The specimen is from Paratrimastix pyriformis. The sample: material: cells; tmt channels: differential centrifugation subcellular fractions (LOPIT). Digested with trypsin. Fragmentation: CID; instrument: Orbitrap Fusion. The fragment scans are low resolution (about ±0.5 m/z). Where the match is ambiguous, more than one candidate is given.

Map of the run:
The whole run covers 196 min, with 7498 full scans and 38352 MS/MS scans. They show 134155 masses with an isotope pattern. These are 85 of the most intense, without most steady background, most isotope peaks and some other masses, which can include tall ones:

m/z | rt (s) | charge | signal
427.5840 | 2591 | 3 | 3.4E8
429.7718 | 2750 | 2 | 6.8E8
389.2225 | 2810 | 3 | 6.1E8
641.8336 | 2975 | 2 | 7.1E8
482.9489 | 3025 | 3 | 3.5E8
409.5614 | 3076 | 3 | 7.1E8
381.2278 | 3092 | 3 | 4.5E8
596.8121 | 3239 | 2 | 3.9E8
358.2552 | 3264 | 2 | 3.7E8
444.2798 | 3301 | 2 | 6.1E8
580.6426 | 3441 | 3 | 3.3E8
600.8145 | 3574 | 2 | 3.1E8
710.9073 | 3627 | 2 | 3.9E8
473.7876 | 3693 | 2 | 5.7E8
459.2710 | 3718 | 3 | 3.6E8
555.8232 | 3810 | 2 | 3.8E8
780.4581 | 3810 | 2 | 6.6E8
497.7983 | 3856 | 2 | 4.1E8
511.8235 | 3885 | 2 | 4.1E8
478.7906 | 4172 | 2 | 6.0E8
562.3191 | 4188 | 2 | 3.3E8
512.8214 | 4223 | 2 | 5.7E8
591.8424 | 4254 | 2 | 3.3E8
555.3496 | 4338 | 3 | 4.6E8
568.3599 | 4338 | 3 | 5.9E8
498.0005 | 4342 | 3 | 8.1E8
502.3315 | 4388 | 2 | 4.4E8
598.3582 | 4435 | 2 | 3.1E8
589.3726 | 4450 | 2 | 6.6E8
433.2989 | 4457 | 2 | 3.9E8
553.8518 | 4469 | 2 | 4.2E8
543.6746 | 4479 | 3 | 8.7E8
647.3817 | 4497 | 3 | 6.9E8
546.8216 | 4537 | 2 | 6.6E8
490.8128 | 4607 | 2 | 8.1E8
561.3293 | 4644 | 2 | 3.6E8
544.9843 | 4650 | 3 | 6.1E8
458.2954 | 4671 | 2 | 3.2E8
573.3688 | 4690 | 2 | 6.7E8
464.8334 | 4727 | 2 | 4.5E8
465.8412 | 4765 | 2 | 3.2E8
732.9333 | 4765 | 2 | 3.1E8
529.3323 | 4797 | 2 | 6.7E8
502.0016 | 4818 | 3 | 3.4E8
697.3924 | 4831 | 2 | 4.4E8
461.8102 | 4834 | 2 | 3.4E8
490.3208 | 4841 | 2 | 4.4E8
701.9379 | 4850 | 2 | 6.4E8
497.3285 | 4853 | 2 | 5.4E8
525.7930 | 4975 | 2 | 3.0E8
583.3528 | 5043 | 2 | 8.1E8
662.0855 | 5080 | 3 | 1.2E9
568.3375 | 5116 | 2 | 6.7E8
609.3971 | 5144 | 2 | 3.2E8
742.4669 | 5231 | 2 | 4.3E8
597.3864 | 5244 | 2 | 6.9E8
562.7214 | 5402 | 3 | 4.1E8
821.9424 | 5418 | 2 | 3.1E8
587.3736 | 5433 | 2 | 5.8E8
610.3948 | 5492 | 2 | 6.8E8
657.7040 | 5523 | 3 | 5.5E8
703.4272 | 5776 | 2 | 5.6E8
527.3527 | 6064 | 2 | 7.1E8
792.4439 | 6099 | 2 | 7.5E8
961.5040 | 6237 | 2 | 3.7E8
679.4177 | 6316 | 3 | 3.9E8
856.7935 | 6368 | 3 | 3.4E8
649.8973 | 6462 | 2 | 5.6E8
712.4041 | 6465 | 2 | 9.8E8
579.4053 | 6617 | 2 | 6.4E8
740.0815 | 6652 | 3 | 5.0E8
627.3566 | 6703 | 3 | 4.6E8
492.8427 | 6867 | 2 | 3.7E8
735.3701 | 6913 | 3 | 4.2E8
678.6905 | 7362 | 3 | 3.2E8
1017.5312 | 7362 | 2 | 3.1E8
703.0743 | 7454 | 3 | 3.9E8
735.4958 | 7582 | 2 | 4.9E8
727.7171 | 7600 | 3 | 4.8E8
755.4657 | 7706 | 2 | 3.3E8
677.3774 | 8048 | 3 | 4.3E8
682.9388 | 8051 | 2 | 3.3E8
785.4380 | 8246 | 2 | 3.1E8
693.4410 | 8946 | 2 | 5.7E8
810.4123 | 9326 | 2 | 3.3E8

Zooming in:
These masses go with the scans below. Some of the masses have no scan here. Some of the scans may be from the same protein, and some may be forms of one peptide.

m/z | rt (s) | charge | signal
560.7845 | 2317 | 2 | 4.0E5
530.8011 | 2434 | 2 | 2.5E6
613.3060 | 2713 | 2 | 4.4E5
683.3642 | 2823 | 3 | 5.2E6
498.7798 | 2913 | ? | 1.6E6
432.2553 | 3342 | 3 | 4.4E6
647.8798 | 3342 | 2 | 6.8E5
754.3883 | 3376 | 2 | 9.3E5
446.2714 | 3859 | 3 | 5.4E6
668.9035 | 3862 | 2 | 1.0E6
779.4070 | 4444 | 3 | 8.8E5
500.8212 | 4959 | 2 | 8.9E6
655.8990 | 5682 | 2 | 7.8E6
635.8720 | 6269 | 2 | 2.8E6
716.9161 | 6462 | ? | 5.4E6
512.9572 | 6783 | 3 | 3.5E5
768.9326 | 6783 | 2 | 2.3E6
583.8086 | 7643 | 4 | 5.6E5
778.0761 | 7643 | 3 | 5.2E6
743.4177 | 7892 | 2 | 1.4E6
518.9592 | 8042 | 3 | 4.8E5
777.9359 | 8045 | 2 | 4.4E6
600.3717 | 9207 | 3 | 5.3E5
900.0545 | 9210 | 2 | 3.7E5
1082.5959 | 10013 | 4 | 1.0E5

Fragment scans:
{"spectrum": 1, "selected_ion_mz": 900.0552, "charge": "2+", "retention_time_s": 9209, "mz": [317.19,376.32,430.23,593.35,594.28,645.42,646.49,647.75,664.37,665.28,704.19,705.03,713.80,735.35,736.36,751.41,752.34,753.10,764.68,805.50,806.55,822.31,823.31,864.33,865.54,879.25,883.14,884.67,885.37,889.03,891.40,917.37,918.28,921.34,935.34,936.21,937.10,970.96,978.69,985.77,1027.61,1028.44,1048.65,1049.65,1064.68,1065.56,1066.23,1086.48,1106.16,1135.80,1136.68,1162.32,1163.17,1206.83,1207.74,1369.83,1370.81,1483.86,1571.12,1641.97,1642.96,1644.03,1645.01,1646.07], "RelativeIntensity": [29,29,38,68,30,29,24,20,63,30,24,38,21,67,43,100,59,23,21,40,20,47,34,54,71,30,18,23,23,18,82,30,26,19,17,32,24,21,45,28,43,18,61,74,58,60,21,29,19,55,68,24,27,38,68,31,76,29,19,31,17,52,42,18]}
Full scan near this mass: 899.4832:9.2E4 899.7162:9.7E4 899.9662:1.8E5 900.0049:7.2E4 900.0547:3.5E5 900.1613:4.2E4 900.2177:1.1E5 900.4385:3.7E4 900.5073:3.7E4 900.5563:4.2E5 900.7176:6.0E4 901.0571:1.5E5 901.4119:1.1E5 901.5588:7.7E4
Annotation: 751.41 [y7+]; 376.32 [y7++]; 864.33 [y8+ +L]; 1064.68 [y10+ +SI]; 1135.80 [y11+ +A]; 1206.83 [y12+ +A]; 1369.83 [y13+ +Y]; 317.19 [b1+ +[TMT6plex]-S]; 430.23 [b2+ +L]; 593.35 [b3+ +Y]; 664.37 [b4+ +A]; 735.35 [b5+ +A]; 822.31 [b6+ +S]; 935.34 [b7+ +I]; 1048.65 [b8+ +L]; 891.40 [p-H2O++]; 594.28 [b3+ isotope]; 665.28 [b4+ isotope]; 752.34 [y7+ isotope]
Best match: [TMT6plex]-SLYAASILPLGLVPR, probability 99%
Source protein: G-patch domain protein (PAPYR_7847, A0ABQ8UC12)

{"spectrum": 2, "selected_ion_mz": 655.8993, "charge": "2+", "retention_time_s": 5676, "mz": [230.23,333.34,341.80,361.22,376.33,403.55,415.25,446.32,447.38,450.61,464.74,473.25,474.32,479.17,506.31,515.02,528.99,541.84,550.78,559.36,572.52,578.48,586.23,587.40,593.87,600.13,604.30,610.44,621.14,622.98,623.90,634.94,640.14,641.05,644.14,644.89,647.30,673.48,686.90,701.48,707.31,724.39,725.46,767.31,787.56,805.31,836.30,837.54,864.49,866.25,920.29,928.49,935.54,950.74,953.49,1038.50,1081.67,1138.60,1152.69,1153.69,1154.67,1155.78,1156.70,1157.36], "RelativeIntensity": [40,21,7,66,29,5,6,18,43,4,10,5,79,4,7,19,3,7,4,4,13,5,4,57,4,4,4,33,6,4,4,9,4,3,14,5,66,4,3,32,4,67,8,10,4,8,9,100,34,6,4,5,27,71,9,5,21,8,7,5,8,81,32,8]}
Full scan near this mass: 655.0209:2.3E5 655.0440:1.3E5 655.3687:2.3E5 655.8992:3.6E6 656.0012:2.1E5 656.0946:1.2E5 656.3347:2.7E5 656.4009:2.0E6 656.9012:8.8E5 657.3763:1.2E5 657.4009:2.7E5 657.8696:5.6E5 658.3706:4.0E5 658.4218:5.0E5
Annotation: 376.33 [y1+ +K[TMT6plex]]; 447.38 [y2+ +A]; 610.44 [y3+ +Y]; 724.39 [y4+ +N]; 837.54 [y5+ +I]; 950.74 [y6+ +I]; 361.22 [b1+ +[TMT6plex]-M]; 474.32 [b2+ +I]; 587.40 [b3+ +I]; 701.48 [b4+ +N]; 864.49 [b5+ +Y]; 935.54 [b6+ +A]; 333.34 [a1+]; 446.32 [a2+]; 559.36 [a3+]; 673.48 [a4+]; 647.30 [p-H2O++]; 725.46 [y4+ isotope]
Best match: [TMT6plex]-MIINYAK[TMT6plex], probability 99%
Source protein: Pre-mRNA-splicing factor SYF1 (PAPYR_5977, A0ABQ8ULS6)

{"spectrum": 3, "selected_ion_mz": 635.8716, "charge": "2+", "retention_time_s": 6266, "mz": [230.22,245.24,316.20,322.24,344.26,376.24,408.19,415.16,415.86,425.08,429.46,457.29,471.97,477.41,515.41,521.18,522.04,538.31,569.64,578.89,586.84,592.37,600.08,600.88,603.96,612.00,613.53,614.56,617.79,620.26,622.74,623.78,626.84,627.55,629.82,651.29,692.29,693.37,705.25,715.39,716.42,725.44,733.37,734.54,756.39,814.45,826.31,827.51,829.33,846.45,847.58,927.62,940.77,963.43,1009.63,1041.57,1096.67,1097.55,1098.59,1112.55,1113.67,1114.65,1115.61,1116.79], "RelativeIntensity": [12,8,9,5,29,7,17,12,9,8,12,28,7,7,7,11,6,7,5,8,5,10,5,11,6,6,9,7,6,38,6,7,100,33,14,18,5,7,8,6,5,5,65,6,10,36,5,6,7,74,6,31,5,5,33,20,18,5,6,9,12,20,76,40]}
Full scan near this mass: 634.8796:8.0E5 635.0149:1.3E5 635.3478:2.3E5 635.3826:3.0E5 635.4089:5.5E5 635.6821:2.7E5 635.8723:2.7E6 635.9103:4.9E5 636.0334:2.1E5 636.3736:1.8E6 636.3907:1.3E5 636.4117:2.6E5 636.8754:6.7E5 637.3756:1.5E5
Annotation: 425.08 [y3+ +YSR]; 538.31 [y4+ +L]; 651.29 [y5+ +L]; 814.45 [y6+ +Y]; 927.62 [y7+ +L]; 344.26 [b1+ +[TMT6plex]-N]; 457.29 [b2+ +L]; 620.26 [b3+ +Y]; 733.37 [b4+ +L]; 846.45 [b5+ +L]; 1009.63 [b6+ +Y]; 1096.67 [b7+ +S]; 245.24 [y2-NH3+]; 521.18 [y4-NH3+]; 715.39 [b4-H2O+]; 316.20 [a1+]; 429.46 [a2+]; 592.37 [a3+]; 408.19 [y3-NH3+ or y6++]; 626.84 [p-H2O++]; 734.54 [b4+ isotope]; 847.58 [b5+ isotope]; 1097.55 [b7+ isotope]
Best match: [TMT6plex]-NLYLLYSR, probability 99%
Source protein: Pre-mRNA-splicing factor SYF1 (PAPYR_5977, A0ABQ8ULS6)

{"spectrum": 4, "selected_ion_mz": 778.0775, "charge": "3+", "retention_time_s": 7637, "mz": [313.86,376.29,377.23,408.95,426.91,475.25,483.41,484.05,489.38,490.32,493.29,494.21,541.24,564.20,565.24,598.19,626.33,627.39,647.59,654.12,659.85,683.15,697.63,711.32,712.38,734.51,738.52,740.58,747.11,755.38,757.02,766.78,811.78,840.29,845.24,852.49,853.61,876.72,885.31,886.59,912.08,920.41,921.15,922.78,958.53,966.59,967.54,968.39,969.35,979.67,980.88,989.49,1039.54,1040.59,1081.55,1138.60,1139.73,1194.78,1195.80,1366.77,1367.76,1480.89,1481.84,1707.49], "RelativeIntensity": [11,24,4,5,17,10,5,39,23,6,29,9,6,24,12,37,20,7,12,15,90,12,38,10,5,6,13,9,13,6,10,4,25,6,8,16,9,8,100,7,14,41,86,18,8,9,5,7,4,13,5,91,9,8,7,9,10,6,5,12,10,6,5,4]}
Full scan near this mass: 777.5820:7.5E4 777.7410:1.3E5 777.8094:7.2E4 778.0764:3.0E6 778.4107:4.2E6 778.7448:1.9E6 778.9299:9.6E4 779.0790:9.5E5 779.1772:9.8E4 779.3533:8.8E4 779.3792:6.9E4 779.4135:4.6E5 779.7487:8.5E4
Annotation: 376.29 [y1+ +K[TMT6plex]]; 489.38 [y2+ +L]; 313.86 [y3++ +H]; 755.38 [y4+ +E]; 852.49 [y5+ +P]; 426.91 [y5++]; 966.59 [y6+ +N]; 484.05 [y6++]; 1081.55 [y7+ +D]; 1194.78 [y8+ +L]; 598.19 [y8++]; 647.59 [y9++ +V]; 683.15 [y10++ +A]; 747.11 [y11++ +Q]; 811.78 [y12++ +E]; 885.31 [y13++ +F]; 920.41 [y14++ +A]; 989.49 [y15++ +H]; 659.85 [y15+++]; 697.63 [y16+++ +I]; 493.29 [b4+]; 564.20 [b5+ +A]; 711.32 [b6+ +F]; 840.29 [b7+ +E]; 968.39 [b8+ +Q]; 1039.54 [b9+ +A]; 1138.60 [b10+ +V]; 1366.77 [b12+ +LD]; 1480.89 [b13+ +N]; 922.78 [b16++ +PEH]; 475.25 [b4-H2O+]; 626.33 [b11++ or y3+]; 740.58 [y17+++ or b13++]; 377.23 [y1+ isotope]; 490.32 [y2+ isotope]; 494.21 [b4+ isotope]; 565.24 [b5+ isotope]; 712.38 [b6+ isotope]; 853.61 [y5+ isotope]; 967.54 [y6+ isotope]; 969.35 [b8+ isotope]; 1195.80 [y8+ isotope]; 1367.76 [b12+ isotope]; 1481.84 [b13+ isotope]
Best match: [Acetyl]-AEIHAFEQAVLDNPEHLK[TMT6plex], probability 99%
Source protein: Pre-mRNA-splicing factor SYF1 (PAPYR_5977, A0ABQ8ULS6)

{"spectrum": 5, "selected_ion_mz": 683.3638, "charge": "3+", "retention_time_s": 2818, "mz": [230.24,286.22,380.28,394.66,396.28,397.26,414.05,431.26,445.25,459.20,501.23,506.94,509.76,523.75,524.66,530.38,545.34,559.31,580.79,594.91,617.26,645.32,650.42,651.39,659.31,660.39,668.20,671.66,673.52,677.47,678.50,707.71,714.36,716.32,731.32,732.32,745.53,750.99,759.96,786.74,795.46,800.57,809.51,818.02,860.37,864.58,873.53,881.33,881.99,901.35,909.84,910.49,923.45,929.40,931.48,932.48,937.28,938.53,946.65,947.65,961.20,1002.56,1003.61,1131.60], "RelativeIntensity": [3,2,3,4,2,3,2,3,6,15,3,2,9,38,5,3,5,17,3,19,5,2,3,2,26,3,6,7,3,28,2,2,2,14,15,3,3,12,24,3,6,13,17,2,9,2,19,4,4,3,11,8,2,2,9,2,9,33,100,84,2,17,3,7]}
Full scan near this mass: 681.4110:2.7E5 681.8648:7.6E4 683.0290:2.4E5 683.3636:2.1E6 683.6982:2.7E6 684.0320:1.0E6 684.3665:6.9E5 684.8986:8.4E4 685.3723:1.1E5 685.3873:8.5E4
Annotation: 530.38 [y4+]; 617.26 [y5+ +S]; 731.32 [y6+ +N]; 860.37 [y7+ +E]; 931.48 [y8+ +A]; 1002.56 [y9+ +A]; 1131.60 [y10+ +E]; 459.20 [b5++]; 523.75 [b6++ +E]; 559.31 [b7++ +A]; 594.91 [b8++ +A]; 659.31 [b9++ +E]; 716.32 [b10++ +N]; 759.96 [b11++ +S]; 873.53 [b13++ +VQ]; 937.28 [b14++ +Q]; 714.36 [y6-NH3+]; 750.99 [b11-H2O++]; 800.57 [b12-H2O++ or y12-H2O++]; 809.51 [y12++ or b12++]; 677.47 [p-H2O+++]; 732.32 [y6+ isotope]; 932.48 [y8+ isotope]; 1003.61 [y9+ isotope]
Best match: [TMT6plex]-GGSK[TMT6plex]EEAAENSVQQR, probability 99%
Source protein: Pre-mRNA-splicing factor SYF1 (PAPYR_5977, A0ABQ8ULS6)

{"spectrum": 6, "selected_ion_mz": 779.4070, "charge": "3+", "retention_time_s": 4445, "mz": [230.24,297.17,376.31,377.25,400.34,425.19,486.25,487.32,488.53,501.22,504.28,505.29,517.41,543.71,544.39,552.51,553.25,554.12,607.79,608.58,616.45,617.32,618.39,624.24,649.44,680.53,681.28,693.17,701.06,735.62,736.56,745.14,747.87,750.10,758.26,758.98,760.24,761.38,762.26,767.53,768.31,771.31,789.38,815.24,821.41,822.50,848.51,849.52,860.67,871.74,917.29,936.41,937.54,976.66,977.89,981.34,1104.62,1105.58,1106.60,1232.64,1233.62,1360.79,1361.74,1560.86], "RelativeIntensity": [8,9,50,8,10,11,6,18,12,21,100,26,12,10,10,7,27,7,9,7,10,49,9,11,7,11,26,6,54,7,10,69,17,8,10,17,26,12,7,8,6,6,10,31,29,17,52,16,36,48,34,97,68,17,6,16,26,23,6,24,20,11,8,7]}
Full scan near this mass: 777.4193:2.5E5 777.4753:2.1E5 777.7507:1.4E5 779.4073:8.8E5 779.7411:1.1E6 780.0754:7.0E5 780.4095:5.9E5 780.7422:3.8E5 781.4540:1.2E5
Annotation: 376.31 [y1+ +K[TMT6plex]]; 504.28 [y2+ +Q]; 848.51 [y5+ +AC[Carbamidomethyl]I]; 976.66 [y6+ +Q]; 1104.62 [y7+ +Q]; 701.06 [y10++ +PAQ]; 758.26 [y11++ +D]; 649.44 [b3+ +[TMT6plex]-YQQ]; 821.41 [b5+ +TA]; 936.41 [b6+ +D]; 517.41 [b7++ +P]; 1360.79 [b10+ +AQQ]; 681.28 [b10++]; 745.14 [b11++ +Q]; 860.67 [b13++ +AC[Carbamidomethyl]]; 917.29 [b14++ +I]; 981.34 [b15++ +Q]; 486.25 [y2-H2O+]; 487.32 [y2-NH3+]; 771.31 [b12-H2O++]; 553.25 [b8++ or y7++]; 607.79 [b9-H2O++ or y8-H2O++]; 617.32 [y3+ or y8++]; 1232.64 [y8+ or b9+]; 377.25 [y1+ isotope]; 505.29 [y2+ isotope]; 822.50 [b5+ isotope]; 849.52 [y5+ isotope]; 937.54 [b6+ isotope]; 1361.74 [b10+ isotope]
Best match: [TMT6plex]-YQQTADPAQQQAC[Carbamidomethyl]IQK[TMT6plex], probability 99%
Source protein: PH domain-containing protein (PAPYR_1383, A0ABQ8UWR7)

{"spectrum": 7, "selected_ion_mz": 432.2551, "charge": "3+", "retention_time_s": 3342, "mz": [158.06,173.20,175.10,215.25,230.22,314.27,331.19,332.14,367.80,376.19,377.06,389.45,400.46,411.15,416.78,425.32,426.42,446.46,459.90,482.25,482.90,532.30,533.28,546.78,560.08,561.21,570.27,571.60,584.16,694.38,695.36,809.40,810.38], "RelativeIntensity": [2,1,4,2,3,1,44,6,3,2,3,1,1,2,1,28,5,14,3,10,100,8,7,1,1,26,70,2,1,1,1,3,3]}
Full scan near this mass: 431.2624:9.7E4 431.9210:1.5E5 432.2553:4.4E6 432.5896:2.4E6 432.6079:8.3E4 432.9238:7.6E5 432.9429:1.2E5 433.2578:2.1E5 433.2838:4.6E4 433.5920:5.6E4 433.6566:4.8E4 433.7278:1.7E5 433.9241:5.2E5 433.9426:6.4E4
Annotation: 175.10 [y1+ +R]; 331.19 [y3+ +VG]; 561.21 [y5+ +DD]; 459.90 [y6++ +K[TMT6plex]]; 367.80 [b2++ +[TMT6plex]-FK[TMT6plex]]; 425.32 [b3++ +D]; 482.90 [b4++ +D]; 532.30 [b5++ +V]; 158.06 [y1-NH3+]
Best match: [TMT6plex]-FK[TMT6plex]DDVGR, probability 95%
Source protein: Pre-mRNA-splicing factor SYF1 (PAPYR_5977, A0ABQ8ULS6)

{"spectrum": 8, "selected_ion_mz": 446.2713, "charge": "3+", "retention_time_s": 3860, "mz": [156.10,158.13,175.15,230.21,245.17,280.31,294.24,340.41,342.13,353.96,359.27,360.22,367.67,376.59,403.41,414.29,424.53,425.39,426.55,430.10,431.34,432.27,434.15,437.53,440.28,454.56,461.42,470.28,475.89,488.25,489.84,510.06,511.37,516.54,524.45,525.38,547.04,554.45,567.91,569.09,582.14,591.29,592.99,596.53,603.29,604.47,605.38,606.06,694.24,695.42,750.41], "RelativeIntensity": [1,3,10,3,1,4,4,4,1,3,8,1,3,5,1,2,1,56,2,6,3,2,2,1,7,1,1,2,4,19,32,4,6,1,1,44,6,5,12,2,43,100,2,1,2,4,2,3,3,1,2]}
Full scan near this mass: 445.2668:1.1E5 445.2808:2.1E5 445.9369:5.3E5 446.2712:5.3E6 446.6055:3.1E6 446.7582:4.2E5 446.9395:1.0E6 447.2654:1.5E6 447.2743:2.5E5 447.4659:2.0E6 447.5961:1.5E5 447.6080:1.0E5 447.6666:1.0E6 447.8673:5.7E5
Annotation: 175.15 [y1+ +R]; 359.27 [y3+ +AL]; 488.25 [y4+ +E]; 750.41 [y6+ +FD]; 425.39 [b3++ +[TMT6plex]-K[TMT6plex]FD]; 489.84 [b4++ +E]; 525.38 [b5++ +A]; 582.14 [b6++ +L]; 158.13 [y1-NH3+]; 360.22 [y3+ isotope]
Best match: [TMT6plex]-K[TMT6plex]FDEALR, probability 99%
Source protein: Pre-mRNA-splicing factor SYF1 (PAPYR_5977, A0ABQ8ULS6)

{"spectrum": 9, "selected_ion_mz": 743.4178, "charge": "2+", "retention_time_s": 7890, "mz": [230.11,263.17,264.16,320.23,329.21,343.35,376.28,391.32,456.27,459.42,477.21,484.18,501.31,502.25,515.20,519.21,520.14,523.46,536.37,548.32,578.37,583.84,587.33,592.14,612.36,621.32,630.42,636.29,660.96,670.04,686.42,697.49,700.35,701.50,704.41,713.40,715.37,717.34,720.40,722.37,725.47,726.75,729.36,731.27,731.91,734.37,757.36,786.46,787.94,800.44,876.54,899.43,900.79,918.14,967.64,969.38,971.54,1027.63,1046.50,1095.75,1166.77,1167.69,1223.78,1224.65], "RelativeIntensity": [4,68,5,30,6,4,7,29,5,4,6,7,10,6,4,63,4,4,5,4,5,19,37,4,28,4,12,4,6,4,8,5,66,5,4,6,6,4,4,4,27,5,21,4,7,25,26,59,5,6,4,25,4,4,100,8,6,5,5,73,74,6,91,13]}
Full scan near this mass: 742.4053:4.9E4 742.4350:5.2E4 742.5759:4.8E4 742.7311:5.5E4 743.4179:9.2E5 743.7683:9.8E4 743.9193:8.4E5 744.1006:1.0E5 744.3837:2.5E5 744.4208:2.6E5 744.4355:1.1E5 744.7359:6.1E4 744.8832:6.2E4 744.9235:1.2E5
Annotation: 263.17 [y2+ +PF]; 320.23 [y3+ +G]; 391.32 [y4+ +A]; 519.21 [y5+ +Q]; 729.36 [y7+ +PI]; 786.46 [y8+ +G]; 899.43 [y9+ +L]; 1027.63 [y11+ +GA]; 459.42 [b2+ +[TMT6plex]-TQ]; 587.33 [b4+ +GA]; 700.35 [b5+ +L]; 757.36 [b6+ +G]; 967.64 [b8+ +PI]; 1095.75 [b9+ +Q]; 1166.77 [b10+ +A]; 1223.78 [b11+ +G]; 501.31 [y5-H2O+]; 734.37 [p-H2O++]; 520.14 [y5+ isotope]; 701.50 [b5+ isotope]; 1167.69 [b10+ isotope]; 1224.65 [b11+ isotope]
Best match: [TMT6plex]-TQGALGPIQAGPF, probability 99%
Source protein: Nuclear pore complex protein (PAPYR_4894, A0ABQ8UQW8)

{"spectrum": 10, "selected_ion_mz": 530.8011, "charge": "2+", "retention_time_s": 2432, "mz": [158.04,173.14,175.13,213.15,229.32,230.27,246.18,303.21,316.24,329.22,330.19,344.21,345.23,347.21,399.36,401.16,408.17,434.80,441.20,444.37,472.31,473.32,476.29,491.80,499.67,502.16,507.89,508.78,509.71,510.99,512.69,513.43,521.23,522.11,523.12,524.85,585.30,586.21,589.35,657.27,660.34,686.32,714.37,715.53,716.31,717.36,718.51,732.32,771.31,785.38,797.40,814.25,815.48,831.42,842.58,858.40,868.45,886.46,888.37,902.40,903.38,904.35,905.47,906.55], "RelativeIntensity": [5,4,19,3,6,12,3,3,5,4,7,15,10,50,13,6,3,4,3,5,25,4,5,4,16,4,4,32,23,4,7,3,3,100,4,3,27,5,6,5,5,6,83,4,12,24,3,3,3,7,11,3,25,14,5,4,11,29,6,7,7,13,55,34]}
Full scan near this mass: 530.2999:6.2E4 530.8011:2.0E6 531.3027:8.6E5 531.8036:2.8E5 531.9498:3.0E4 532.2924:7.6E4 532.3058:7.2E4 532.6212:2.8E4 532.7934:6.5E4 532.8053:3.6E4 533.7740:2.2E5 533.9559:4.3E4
Annotation: 175.13 [y1+ +R]; 246.18 [y2+ +A]; 347.21 [y3+ +T]; 476.29 [y4+ +E]; 589.35 [y5+ +L]; 660.34 [y6+ +A]; 717.36 [y7+ +G]; 344.21 [b1+ +[TMT6plex]-N]; 401.16 [b2+ +G]; 472.31 [b3+ +A]; 585.30 [b4+ +L]; 714.37 [b5+ +E]; 815.48 [b6+ +T]; 886.46 [b7+ +A]; 158.04 [y1-NH3+]; 329.22 [y3-H2O+]; 330.19 [y3-NH3+]; 797.40 [b6-H2O+]; 868.45 [b7-H2O+]; 316.24 [a1+]; 444.37 [a3+]; 522.11 [p-H2O++]; 473.32 [b3+ isotope]; 586.21 [b4+ isotope]; 715.53 [b5+ isotope]; 718.51 [y7+ isotope]
Best match: [TMT6plex]-NGALETAR, probability 99%
Source protein: Pre-mRNA-splicing factor SYF1 (PAPYR_5977, A0ABQ8ULS6)

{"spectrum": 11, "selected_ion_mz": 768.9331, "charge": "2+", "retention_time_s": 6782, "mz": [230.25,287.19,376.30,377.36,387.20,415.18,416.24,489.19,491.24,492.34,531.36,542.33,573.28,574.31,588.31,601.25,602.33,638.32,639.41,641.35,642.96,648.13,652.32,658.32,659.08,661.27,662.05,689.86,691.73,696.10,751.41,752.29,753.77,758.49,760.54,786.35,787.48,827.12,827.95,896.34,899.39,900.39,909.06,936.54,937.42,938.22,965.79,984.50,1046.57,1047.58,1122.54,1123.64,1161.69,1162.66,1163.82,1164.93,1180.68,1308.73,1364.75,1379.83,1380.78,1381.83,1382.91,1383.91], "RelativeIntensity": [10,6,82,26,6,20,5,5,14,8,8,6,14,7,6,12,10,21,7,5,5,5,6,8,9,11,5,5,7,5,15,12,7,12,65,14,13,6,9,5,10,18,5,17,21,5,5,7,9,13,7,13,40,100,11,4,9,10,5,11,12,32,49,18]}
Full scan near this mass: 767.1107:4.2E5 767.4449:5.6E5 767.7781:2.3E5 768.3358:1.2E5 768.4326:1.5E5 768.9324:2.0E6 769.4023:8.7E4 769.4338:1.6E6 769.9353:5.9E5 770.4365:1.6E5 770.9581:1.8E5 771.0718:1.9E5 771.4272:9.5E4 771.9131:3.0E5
Annotation: 491.24 [y2+ +DK[TMT6plex]]; 638.32 [y3+ +F]; 751.41 [y4+ +L]; 936.54 [y6+ +GQ]; 1122.54 [y7+ +W]; 287.19 [b1+ +[TMT6plex]-G]; 415.18 [b2+ +Q]; 601.25 [b3+ +W]; 658.32 [b4+ +G]; 786.35 [b5+ +Q]; 899.39 [b6+ +L]; 1046.57 [b7+ +F]; 1161.69 [b8+ +D]; 641.35 [b4-NH3+]; 387.20 [a2+]; 573.28 [a3+]; 376.30 [y1+ or y4++]; 416.24 [b2+ isotope]; 639.41 [y3+ isotope]
Best match: [TMT6plex]-GQWGQLFDK[TMT6plex], probability 99%
Source protein: G-patch domain protein (PAPYR_7847, A0ABQ8UC12)

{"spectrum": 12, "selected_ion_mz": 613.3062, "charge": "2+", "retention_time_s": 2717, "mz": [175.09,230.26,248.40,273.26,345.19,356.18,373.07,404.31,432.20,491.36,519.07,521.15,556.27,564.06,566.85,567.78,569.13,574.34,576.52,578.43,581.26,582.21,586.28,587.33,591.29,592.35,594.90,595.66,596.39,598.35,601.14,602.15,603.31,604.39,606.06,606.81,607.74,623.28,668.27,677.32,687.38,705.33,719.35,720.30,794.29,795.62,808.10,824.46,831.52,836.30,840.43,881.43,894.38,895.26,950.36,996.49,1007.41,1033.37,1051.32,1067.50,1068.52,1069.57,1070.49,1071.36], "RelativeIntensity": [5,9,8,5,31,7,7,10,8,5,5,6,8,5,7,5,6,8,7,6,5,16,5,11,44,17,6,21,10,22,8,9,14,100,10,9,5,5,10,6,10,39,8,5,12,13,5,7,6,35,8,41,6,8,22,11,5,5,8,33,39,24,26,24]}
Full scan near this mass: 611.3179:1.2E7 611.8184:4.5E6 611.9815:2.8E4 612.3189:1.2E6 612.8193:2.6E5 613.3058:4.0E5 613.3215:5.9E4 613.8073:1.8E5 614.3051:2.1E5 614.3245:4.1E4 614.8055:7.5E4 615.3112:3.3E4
Annotation: 175.09 [y1+ +R]; 521.15 [y4+ +MNT]; 794.29 [y7+ +SSV]; 881.43 [y8+ +S]; 345.19 [b1+ +[TMT6plex]-D]; 432.20 [b2+ +S]; 519.07 [b3+ +S]; 705.33 [b5+ +SV]; 836.30 [b6+ +M]; 950.36 [b7+ +N]; 1051.32 [b8+ +T]; 373.07 [y3-NH3+]; 603.31 [y5-NH3+]; 687.38 [b5-H2O+]; 1033.37 [b8-H2O+]; 404.31 [a2+]; 491.36 [a3+]; 677.32 [a5+]; 604.39 [p-H2O++]
Best match: [TMT6plex]-DSSSVMNTR, probability 99%
Source protein: Right handed beta helix domain-containing protein (PAPYR_1680, A0ABQ8UU65)

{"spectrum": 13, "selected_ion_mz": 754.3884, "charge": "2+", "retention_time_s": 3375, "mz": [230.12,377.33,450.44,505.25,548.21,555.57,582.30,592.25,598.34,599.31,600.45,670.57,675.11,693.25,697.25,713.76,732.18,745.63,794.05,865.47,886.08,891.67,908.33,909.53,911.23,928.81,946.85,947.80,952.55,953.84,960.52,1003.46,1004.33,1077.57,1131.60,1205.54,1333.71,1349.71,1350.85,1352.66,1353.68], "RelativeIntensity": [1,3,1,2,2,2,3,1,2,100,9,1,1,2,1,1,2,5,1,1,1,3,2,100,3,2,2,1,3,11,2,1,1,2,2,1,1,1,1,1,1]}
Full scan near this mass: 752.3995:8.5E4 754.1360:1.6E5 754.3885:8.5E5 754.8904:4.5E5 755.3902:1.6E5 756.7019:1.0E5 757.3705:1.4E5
Annotation: 599.31 [y5+]; 377.33 [b1+ +[TMT6plex]-F]; 505.25 [b2+ +Q]; 909.53 [b6+]; 582.30 [y5-NH3+]; 891.67 [b6-H2O+]; 745.63 [p-H2O++]; 600.45 [y5+ isotope]
Best match: [TMT6plex]-FQSTTDPAQQR, probability 99%
Source protein: PH domain-containing protein (PAPYR_1383, A0ABQ8UWR7)

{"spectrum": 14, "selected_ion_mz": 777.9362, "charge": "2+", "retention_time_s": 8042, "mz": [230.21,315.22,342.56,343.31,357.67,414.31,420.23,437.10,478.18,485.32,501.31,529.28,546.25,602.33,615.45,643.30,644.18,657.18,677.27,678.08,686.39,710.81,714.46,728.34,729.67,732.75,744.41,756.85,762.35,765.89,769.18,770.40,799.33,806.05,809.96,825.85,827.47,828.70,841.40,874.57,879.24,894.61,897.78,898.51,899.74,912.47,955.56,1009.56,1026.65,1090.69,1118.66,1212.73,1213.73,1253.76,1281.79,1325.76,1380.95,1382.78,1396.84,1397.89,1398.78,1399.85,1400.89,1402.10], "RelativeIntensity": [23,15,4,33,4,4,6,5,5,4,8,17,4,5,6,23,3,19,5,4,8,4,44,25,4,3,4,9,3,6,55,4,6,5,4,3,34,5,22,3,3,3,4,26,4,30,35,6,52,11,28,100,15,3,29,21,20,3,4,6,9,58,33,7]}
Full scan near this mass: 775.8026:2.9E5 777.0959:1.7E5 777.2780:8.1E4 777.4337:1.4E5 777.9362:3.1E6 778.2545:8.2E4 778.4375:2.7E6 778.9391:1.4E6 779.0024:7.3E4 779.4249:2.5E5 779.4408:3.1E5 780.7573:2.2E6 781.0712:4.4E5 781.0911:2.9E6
Annotation: 437.10 [y3+ +YVR]; 657.18 [y5+ +GY]; 728.34 [y6+ +A]; 841.40 [y7+ +L]; 912.47 [y8+ +A]; 1026.65 [y9+ +N]; 1212.73 [y10+ +W]; 343.31 [b1+ +[TMT6plex]-L]; 529.28 [b2+ +W]; 643.30 [b3+ +N]; 714.46 [b4+ +A]; 827.47 [b5+ +L]; 898.51 [b6+ +A]; 955.56 [b7+ +G]; 1118.66 [b8+ +Y]; 1281.79 [b9+ +Y]; 1380.95 [b10+ +V]; 420.23 [y3-NH3+]; 1009.56 [y9-NH3+]; 315.22 [a1+]; 501.31 [a2+]; 615.45 [a3+]; 686.39 [a4+]; 1090.69 [a8+]; 1253.76 [a9+]; 769.18 [p-H2O++]; 644.18 [b3+ isotope]; 1213.73 [y10+ isotope]
Best match: [TMT6plex]-LWNALAGYYVR, probability 99%
Source protein: Pre-mRNA-splicing factor SYF1 (PAPYR_5977, A0ABQ8ULS6)

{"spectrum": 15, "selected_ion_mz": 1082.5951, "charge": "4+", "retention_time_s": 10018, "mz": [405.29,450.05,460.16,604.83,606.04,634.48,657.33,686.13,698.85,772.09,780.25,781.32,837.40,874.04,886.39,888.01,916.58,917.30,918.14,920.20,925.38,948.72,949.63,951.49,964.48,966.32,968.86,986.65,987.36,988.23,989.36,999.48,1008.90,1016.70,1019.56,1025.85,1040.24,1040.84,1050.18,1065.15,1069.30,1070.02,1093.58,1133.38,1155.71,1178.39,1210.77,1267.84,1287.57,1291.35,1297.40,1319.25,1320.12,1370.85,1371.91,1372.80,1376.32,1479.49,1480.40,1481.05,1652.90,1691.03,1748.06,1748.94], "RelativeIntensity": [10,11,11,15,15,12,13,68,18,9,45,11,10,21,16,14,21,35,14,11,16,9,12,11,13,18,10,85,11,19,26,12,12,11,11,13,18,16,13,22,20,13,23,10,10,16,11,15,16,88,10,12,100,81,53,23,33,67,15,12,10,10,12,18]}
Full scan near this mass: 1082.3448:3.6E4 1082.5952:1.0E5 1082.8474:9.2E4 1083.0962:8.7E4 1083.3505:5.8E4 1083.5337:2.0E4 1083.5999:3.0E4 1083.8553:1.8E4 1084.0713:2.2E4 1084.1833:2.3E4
Annotation: 1370.85 [y14+]; 1178.39 [y21++]; 1319.25 [y25++]; 917.30 [b7+]; 988.23 [b8+ +A]; 986.65 [b18++]; 918.14 [b7+ isotope]; 1371.91 [y14+ isotope]
Best match: [TMT6plex]-SADEATIAPNLTYLGPAGVINLMGK[TMT6plex]PPSPGLSVAFVSGR at M+1, probability 25%; else [TMT6plex]-SADEATIAPNLTYLGPAGVIN[Deamidated]LMGK[TMT6plex]PPSPGLSVAFVSGR, probability 15%; else [TMT6plex]-SADEATIAPN[Deamidated]LTYLGPAGVINLMGK[TMT6plex]PPSPGLSVAFVSGR, probability 5%
Source protein: G-patch domain protein (PAPYR_7847, A0ABQ8UC12), if the peptide is right

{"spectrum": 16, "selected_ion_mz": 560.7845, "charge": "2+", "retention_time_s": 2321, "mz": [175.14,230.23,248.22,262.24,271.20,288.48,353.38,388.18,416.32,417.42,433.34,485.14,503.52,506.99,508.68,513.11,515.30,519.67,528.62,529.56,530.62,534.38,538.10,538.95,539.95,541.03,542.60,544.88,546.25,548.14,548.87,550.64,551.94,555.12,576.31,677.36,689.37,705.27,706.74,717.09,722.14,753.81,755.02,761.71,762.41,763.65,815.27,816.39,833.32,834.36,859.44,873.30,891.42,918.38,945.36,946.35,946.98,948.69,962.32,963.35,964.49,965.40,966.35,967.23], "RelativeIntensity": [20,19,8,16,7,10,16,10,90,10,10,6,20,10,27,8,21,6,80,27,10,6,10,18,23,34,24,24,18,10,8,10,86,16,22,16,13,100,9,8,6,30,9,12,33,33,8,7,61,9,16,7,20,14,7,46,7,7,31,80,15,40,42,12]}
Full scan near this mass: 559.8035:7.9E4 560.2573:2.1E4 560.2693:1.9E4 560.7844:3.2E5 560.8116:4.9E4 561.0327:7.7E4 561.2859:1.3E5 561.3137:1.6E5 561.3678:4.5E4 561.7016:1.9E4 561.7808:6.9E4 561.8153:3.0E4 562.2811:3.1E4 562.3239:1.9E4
Annotation: 175.14 [y1+ +R]; 705.27 [y5+]; 353.38 [y5++]; 576.31 [b3+ +[TMT6plex]-GEC[Carbamidomethyl]]; 833.32 [b5+ +EQ]; 946.35 [b6+ +L]; 271.20 [y2-NH3+]; 815.27 [b5-H2O+]; 388.18 [a2+]; 548.14 [a3+]; 416.32 [y3+ or b2+]; 551.94 [p-H2O++]
Best match: [TMT6plex]-GEC[Carbamidomethyl]EQLR, probability 99%
Source protein: G-patch domain protein (PAPYR_7847, A0ABQ8UC12)

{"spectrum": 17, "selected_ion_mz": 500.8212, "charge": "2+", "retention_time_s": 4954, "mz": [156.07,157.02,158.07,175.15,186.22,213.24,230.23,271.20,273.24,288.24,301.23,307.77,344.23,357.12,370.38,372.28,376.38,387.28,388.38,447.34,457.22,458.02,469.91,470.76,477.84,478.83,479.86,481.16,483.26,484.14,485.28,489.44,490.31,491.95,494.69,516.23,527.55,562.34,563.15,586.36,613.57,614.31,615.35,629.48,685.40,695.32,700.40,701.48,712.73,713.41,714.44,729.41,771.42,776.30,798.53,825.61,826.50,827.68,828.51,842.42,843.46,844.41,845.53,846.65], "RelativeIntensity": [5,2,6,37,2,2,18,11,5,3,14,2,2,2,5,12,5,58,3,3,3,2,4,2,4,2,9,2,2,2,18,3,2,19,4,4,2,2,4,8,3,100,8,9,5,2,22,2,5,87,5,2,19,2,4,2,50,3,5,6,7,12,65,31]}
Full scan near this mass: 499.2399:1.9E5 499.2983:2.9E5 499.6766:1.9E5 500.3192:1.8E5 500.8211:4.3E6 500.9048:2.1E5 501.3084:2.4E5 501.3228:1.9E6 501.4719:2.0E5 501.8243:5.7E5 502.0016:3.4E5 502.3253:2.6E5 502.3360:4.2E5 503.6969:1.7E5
Annotation: 175.15 [y1+ +R]; 288.24 [y2+ +L]; 387.28 [y3+ +V]; 516.23 [y4+ +E]; 629.48 [y5+ +L]; 700.40 [y6+ +A]; 301.23 [b1+ +[TMT6plex]-A]; 372.28 [b2+ +A]; 485.28 [b3+ +L]; 614.31 [b4+ +E]; 713.41 [b5+ +V]; 826.50 [b6+ +L]; 158.07 [y1-NH3+]; 271.20 [y2-NH3+]; 273.24 [a1+]; 344.23 [a2+]; 586.36 [a4+]; 685.40 [a5+]; 798.53 [a6+]; 491.95 [p-H2O++]; 388.38 [y3+ isotope]; 615.35 [b4+ isotope]; 701.48 [y6+ isotope]; 714.44 [b5+ isotope]; 827.68 [b6+ isotope]
Best match: [TMT6plex]-AALEVLR, probability 95%
Source protein: Pre-mRNA-splicing factor SYF1 (PAPYR_5977, A0ABQ8ULS6)

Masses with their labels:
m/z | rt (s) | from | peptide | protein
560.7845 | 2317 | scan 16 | [TMT6plex]-GEC[Carbamidomethyl]EQLR | G-patch domain protein (A0ABQ8UC12)
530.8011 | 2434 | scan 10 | [TMT6plex]-NGALETAR | Pre-mRNA-splicing factor SYF1 (A0ABQ8ULS6)
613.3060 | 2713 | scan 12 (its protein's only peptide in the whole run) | [TMT6plex]-DSSSVMNTR | Right handed beta helix domain-containing protein (A0ABQ8UU65) (rests on one peptide)
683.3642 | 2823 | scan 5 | [TMT6plex]-GGSK[TMT6plex]EEAAENSVQQR | Pre-mRNA-splicing factor SYF1 (A0ABQ8ULS6)
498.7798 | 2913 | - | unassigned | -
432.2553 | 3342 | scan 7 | [TMT6plex]-FK[TMT6plex]DDVGR | Pre-mRNA-splicing factor SYF1 (A0ABQ8ULS6)
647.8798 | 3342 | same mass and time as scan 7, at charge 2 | [TMT6plex]-FK[TMT6plex]DDVGR | Pre-mRNA-splicing factor SYF1 (A0ABQ8ULS6)
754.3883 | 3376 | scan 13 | [TMT6plex]-FQSTTDPAQQR | PH domain-containing protein (A0ABQ8UWR7)
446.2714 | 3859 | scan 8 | [TMT6plex]-K[TMT6plex]FDEALR | Pre-mRNA-splicing factor SYF1 (A0ABQ8ULS6)
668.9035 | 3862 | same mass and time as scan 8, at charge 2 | [TMT6plex]-K[TMT6plex]FDEALR | Pre-mRNA-splicing factor SYF1 (A0ABQ8ULS6)
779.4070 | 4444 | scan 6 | [TMT6plex]-YQQTADPAQQQAC[Carbamidomethyl]IQK[TMT6plex] | PH domain-containing protein (A0ABQ8UWR7)
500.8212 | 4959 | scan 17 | [TMT6plex]-AALEVLR | Pre-mRNA-splicing factor SYF1 (A0ABQ8ULS6)
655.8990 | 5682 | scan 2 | [TMT6plex]-MIINYAK[TMT6plex] | Pre-mRNA-splicing factor SYF1 (A0ABQ8ULS6)
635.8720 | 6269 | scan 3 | [TMT6plex]-NLYLLYSR | Pre-mRNA-splicing factor SYF1 (A0ABQ8ULS6)
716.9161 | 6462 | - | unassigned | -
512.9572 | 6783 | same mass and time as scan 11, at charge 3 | [TMT6plex]-GQWGQLFDK[TMT6plex] | G-patch domain protein (A0ABQ8UC12)
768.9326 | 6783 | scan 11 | [TMT6plex]-GQWGQLFDK[TMT6plex] | G-patch domain protein (A0ABQ8UC12)
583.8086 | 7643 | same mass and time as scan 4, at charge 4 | [Acetyl]-AEIHAFEQAVLDNPEHLK[TMT6plex] | Pre-mRNA-splicing factor SYF1 (A0ABQ8ULS6)
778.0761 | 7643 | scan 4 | [Acetyl]-AEIHAFEQAVLDNPEHLK[TMT6plex] | Pre-mRNA-splicing factor SYF1 (A0ABQ8ULS6)
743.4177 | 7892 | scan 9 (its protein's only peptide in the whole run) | [TMT6plex]-TQGALGPIQAGPF | Nuclear pore complex protein (A0ABQ8UQW8) (rests on one peptide)
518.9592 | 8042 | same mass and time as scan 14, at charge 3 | [TMT6plex]-LWNALAGYYVR | Pre-mRNA-splicing factor SYF1 (A0ABQ8ULS6)
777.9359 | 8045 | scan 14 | [TMT6plex]-LWNALAGYYVR | Pre-mRNA-splicing factor SYF1 (A0ABQ8ULS6)
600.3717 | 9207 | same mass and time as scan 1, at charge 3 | [TMT6plex]-SLYAASILPLGLVPR | G-patch domain protein (A0ABQ8UC12)
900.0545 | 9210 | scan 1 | [TMT6plex]-SLYAASILPLGLVPR | G-patch domain protein (A0ABQ8UC12)
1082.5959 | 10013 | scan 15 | [TMT6plex]-SADEATIAPNLTYLGPAGVINLMGK[TMT6plex]PPSPGLSVAFVSGR at M+1 (only a guess) | G-patch domain protein (A0ABQ8UC12), if the peptide is right

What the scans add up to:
- Scans 1, 11 and 16: 3 peptides of G-patch domain protein (PAPYR_7847, A0ABQ8UC12). These scans cover residues 962-968, 1715-1723 and 1963-1977 of its 2407 residues. Scan 15 may belong here too.
- Scans 2, 3, 4, 5, 7, 8, 10, 14 and 17: 9 peptides of Pre-mRNA-splicing factor SYF1 (PAPYR_5977, A0ABQ8ULS6). These scans cover residues 2-19, 115-121, 235-252, 377-384, 420-426, 438-452, 493-499 and 567-574 of its 905 residues.
- Scans 6 and 13: 2 peptides of PH domain-containing protein (PAPYR_1383, A0ABQ8UWR7). These scans cover residues 660-675 and 1017-1027 of its 1460 residues.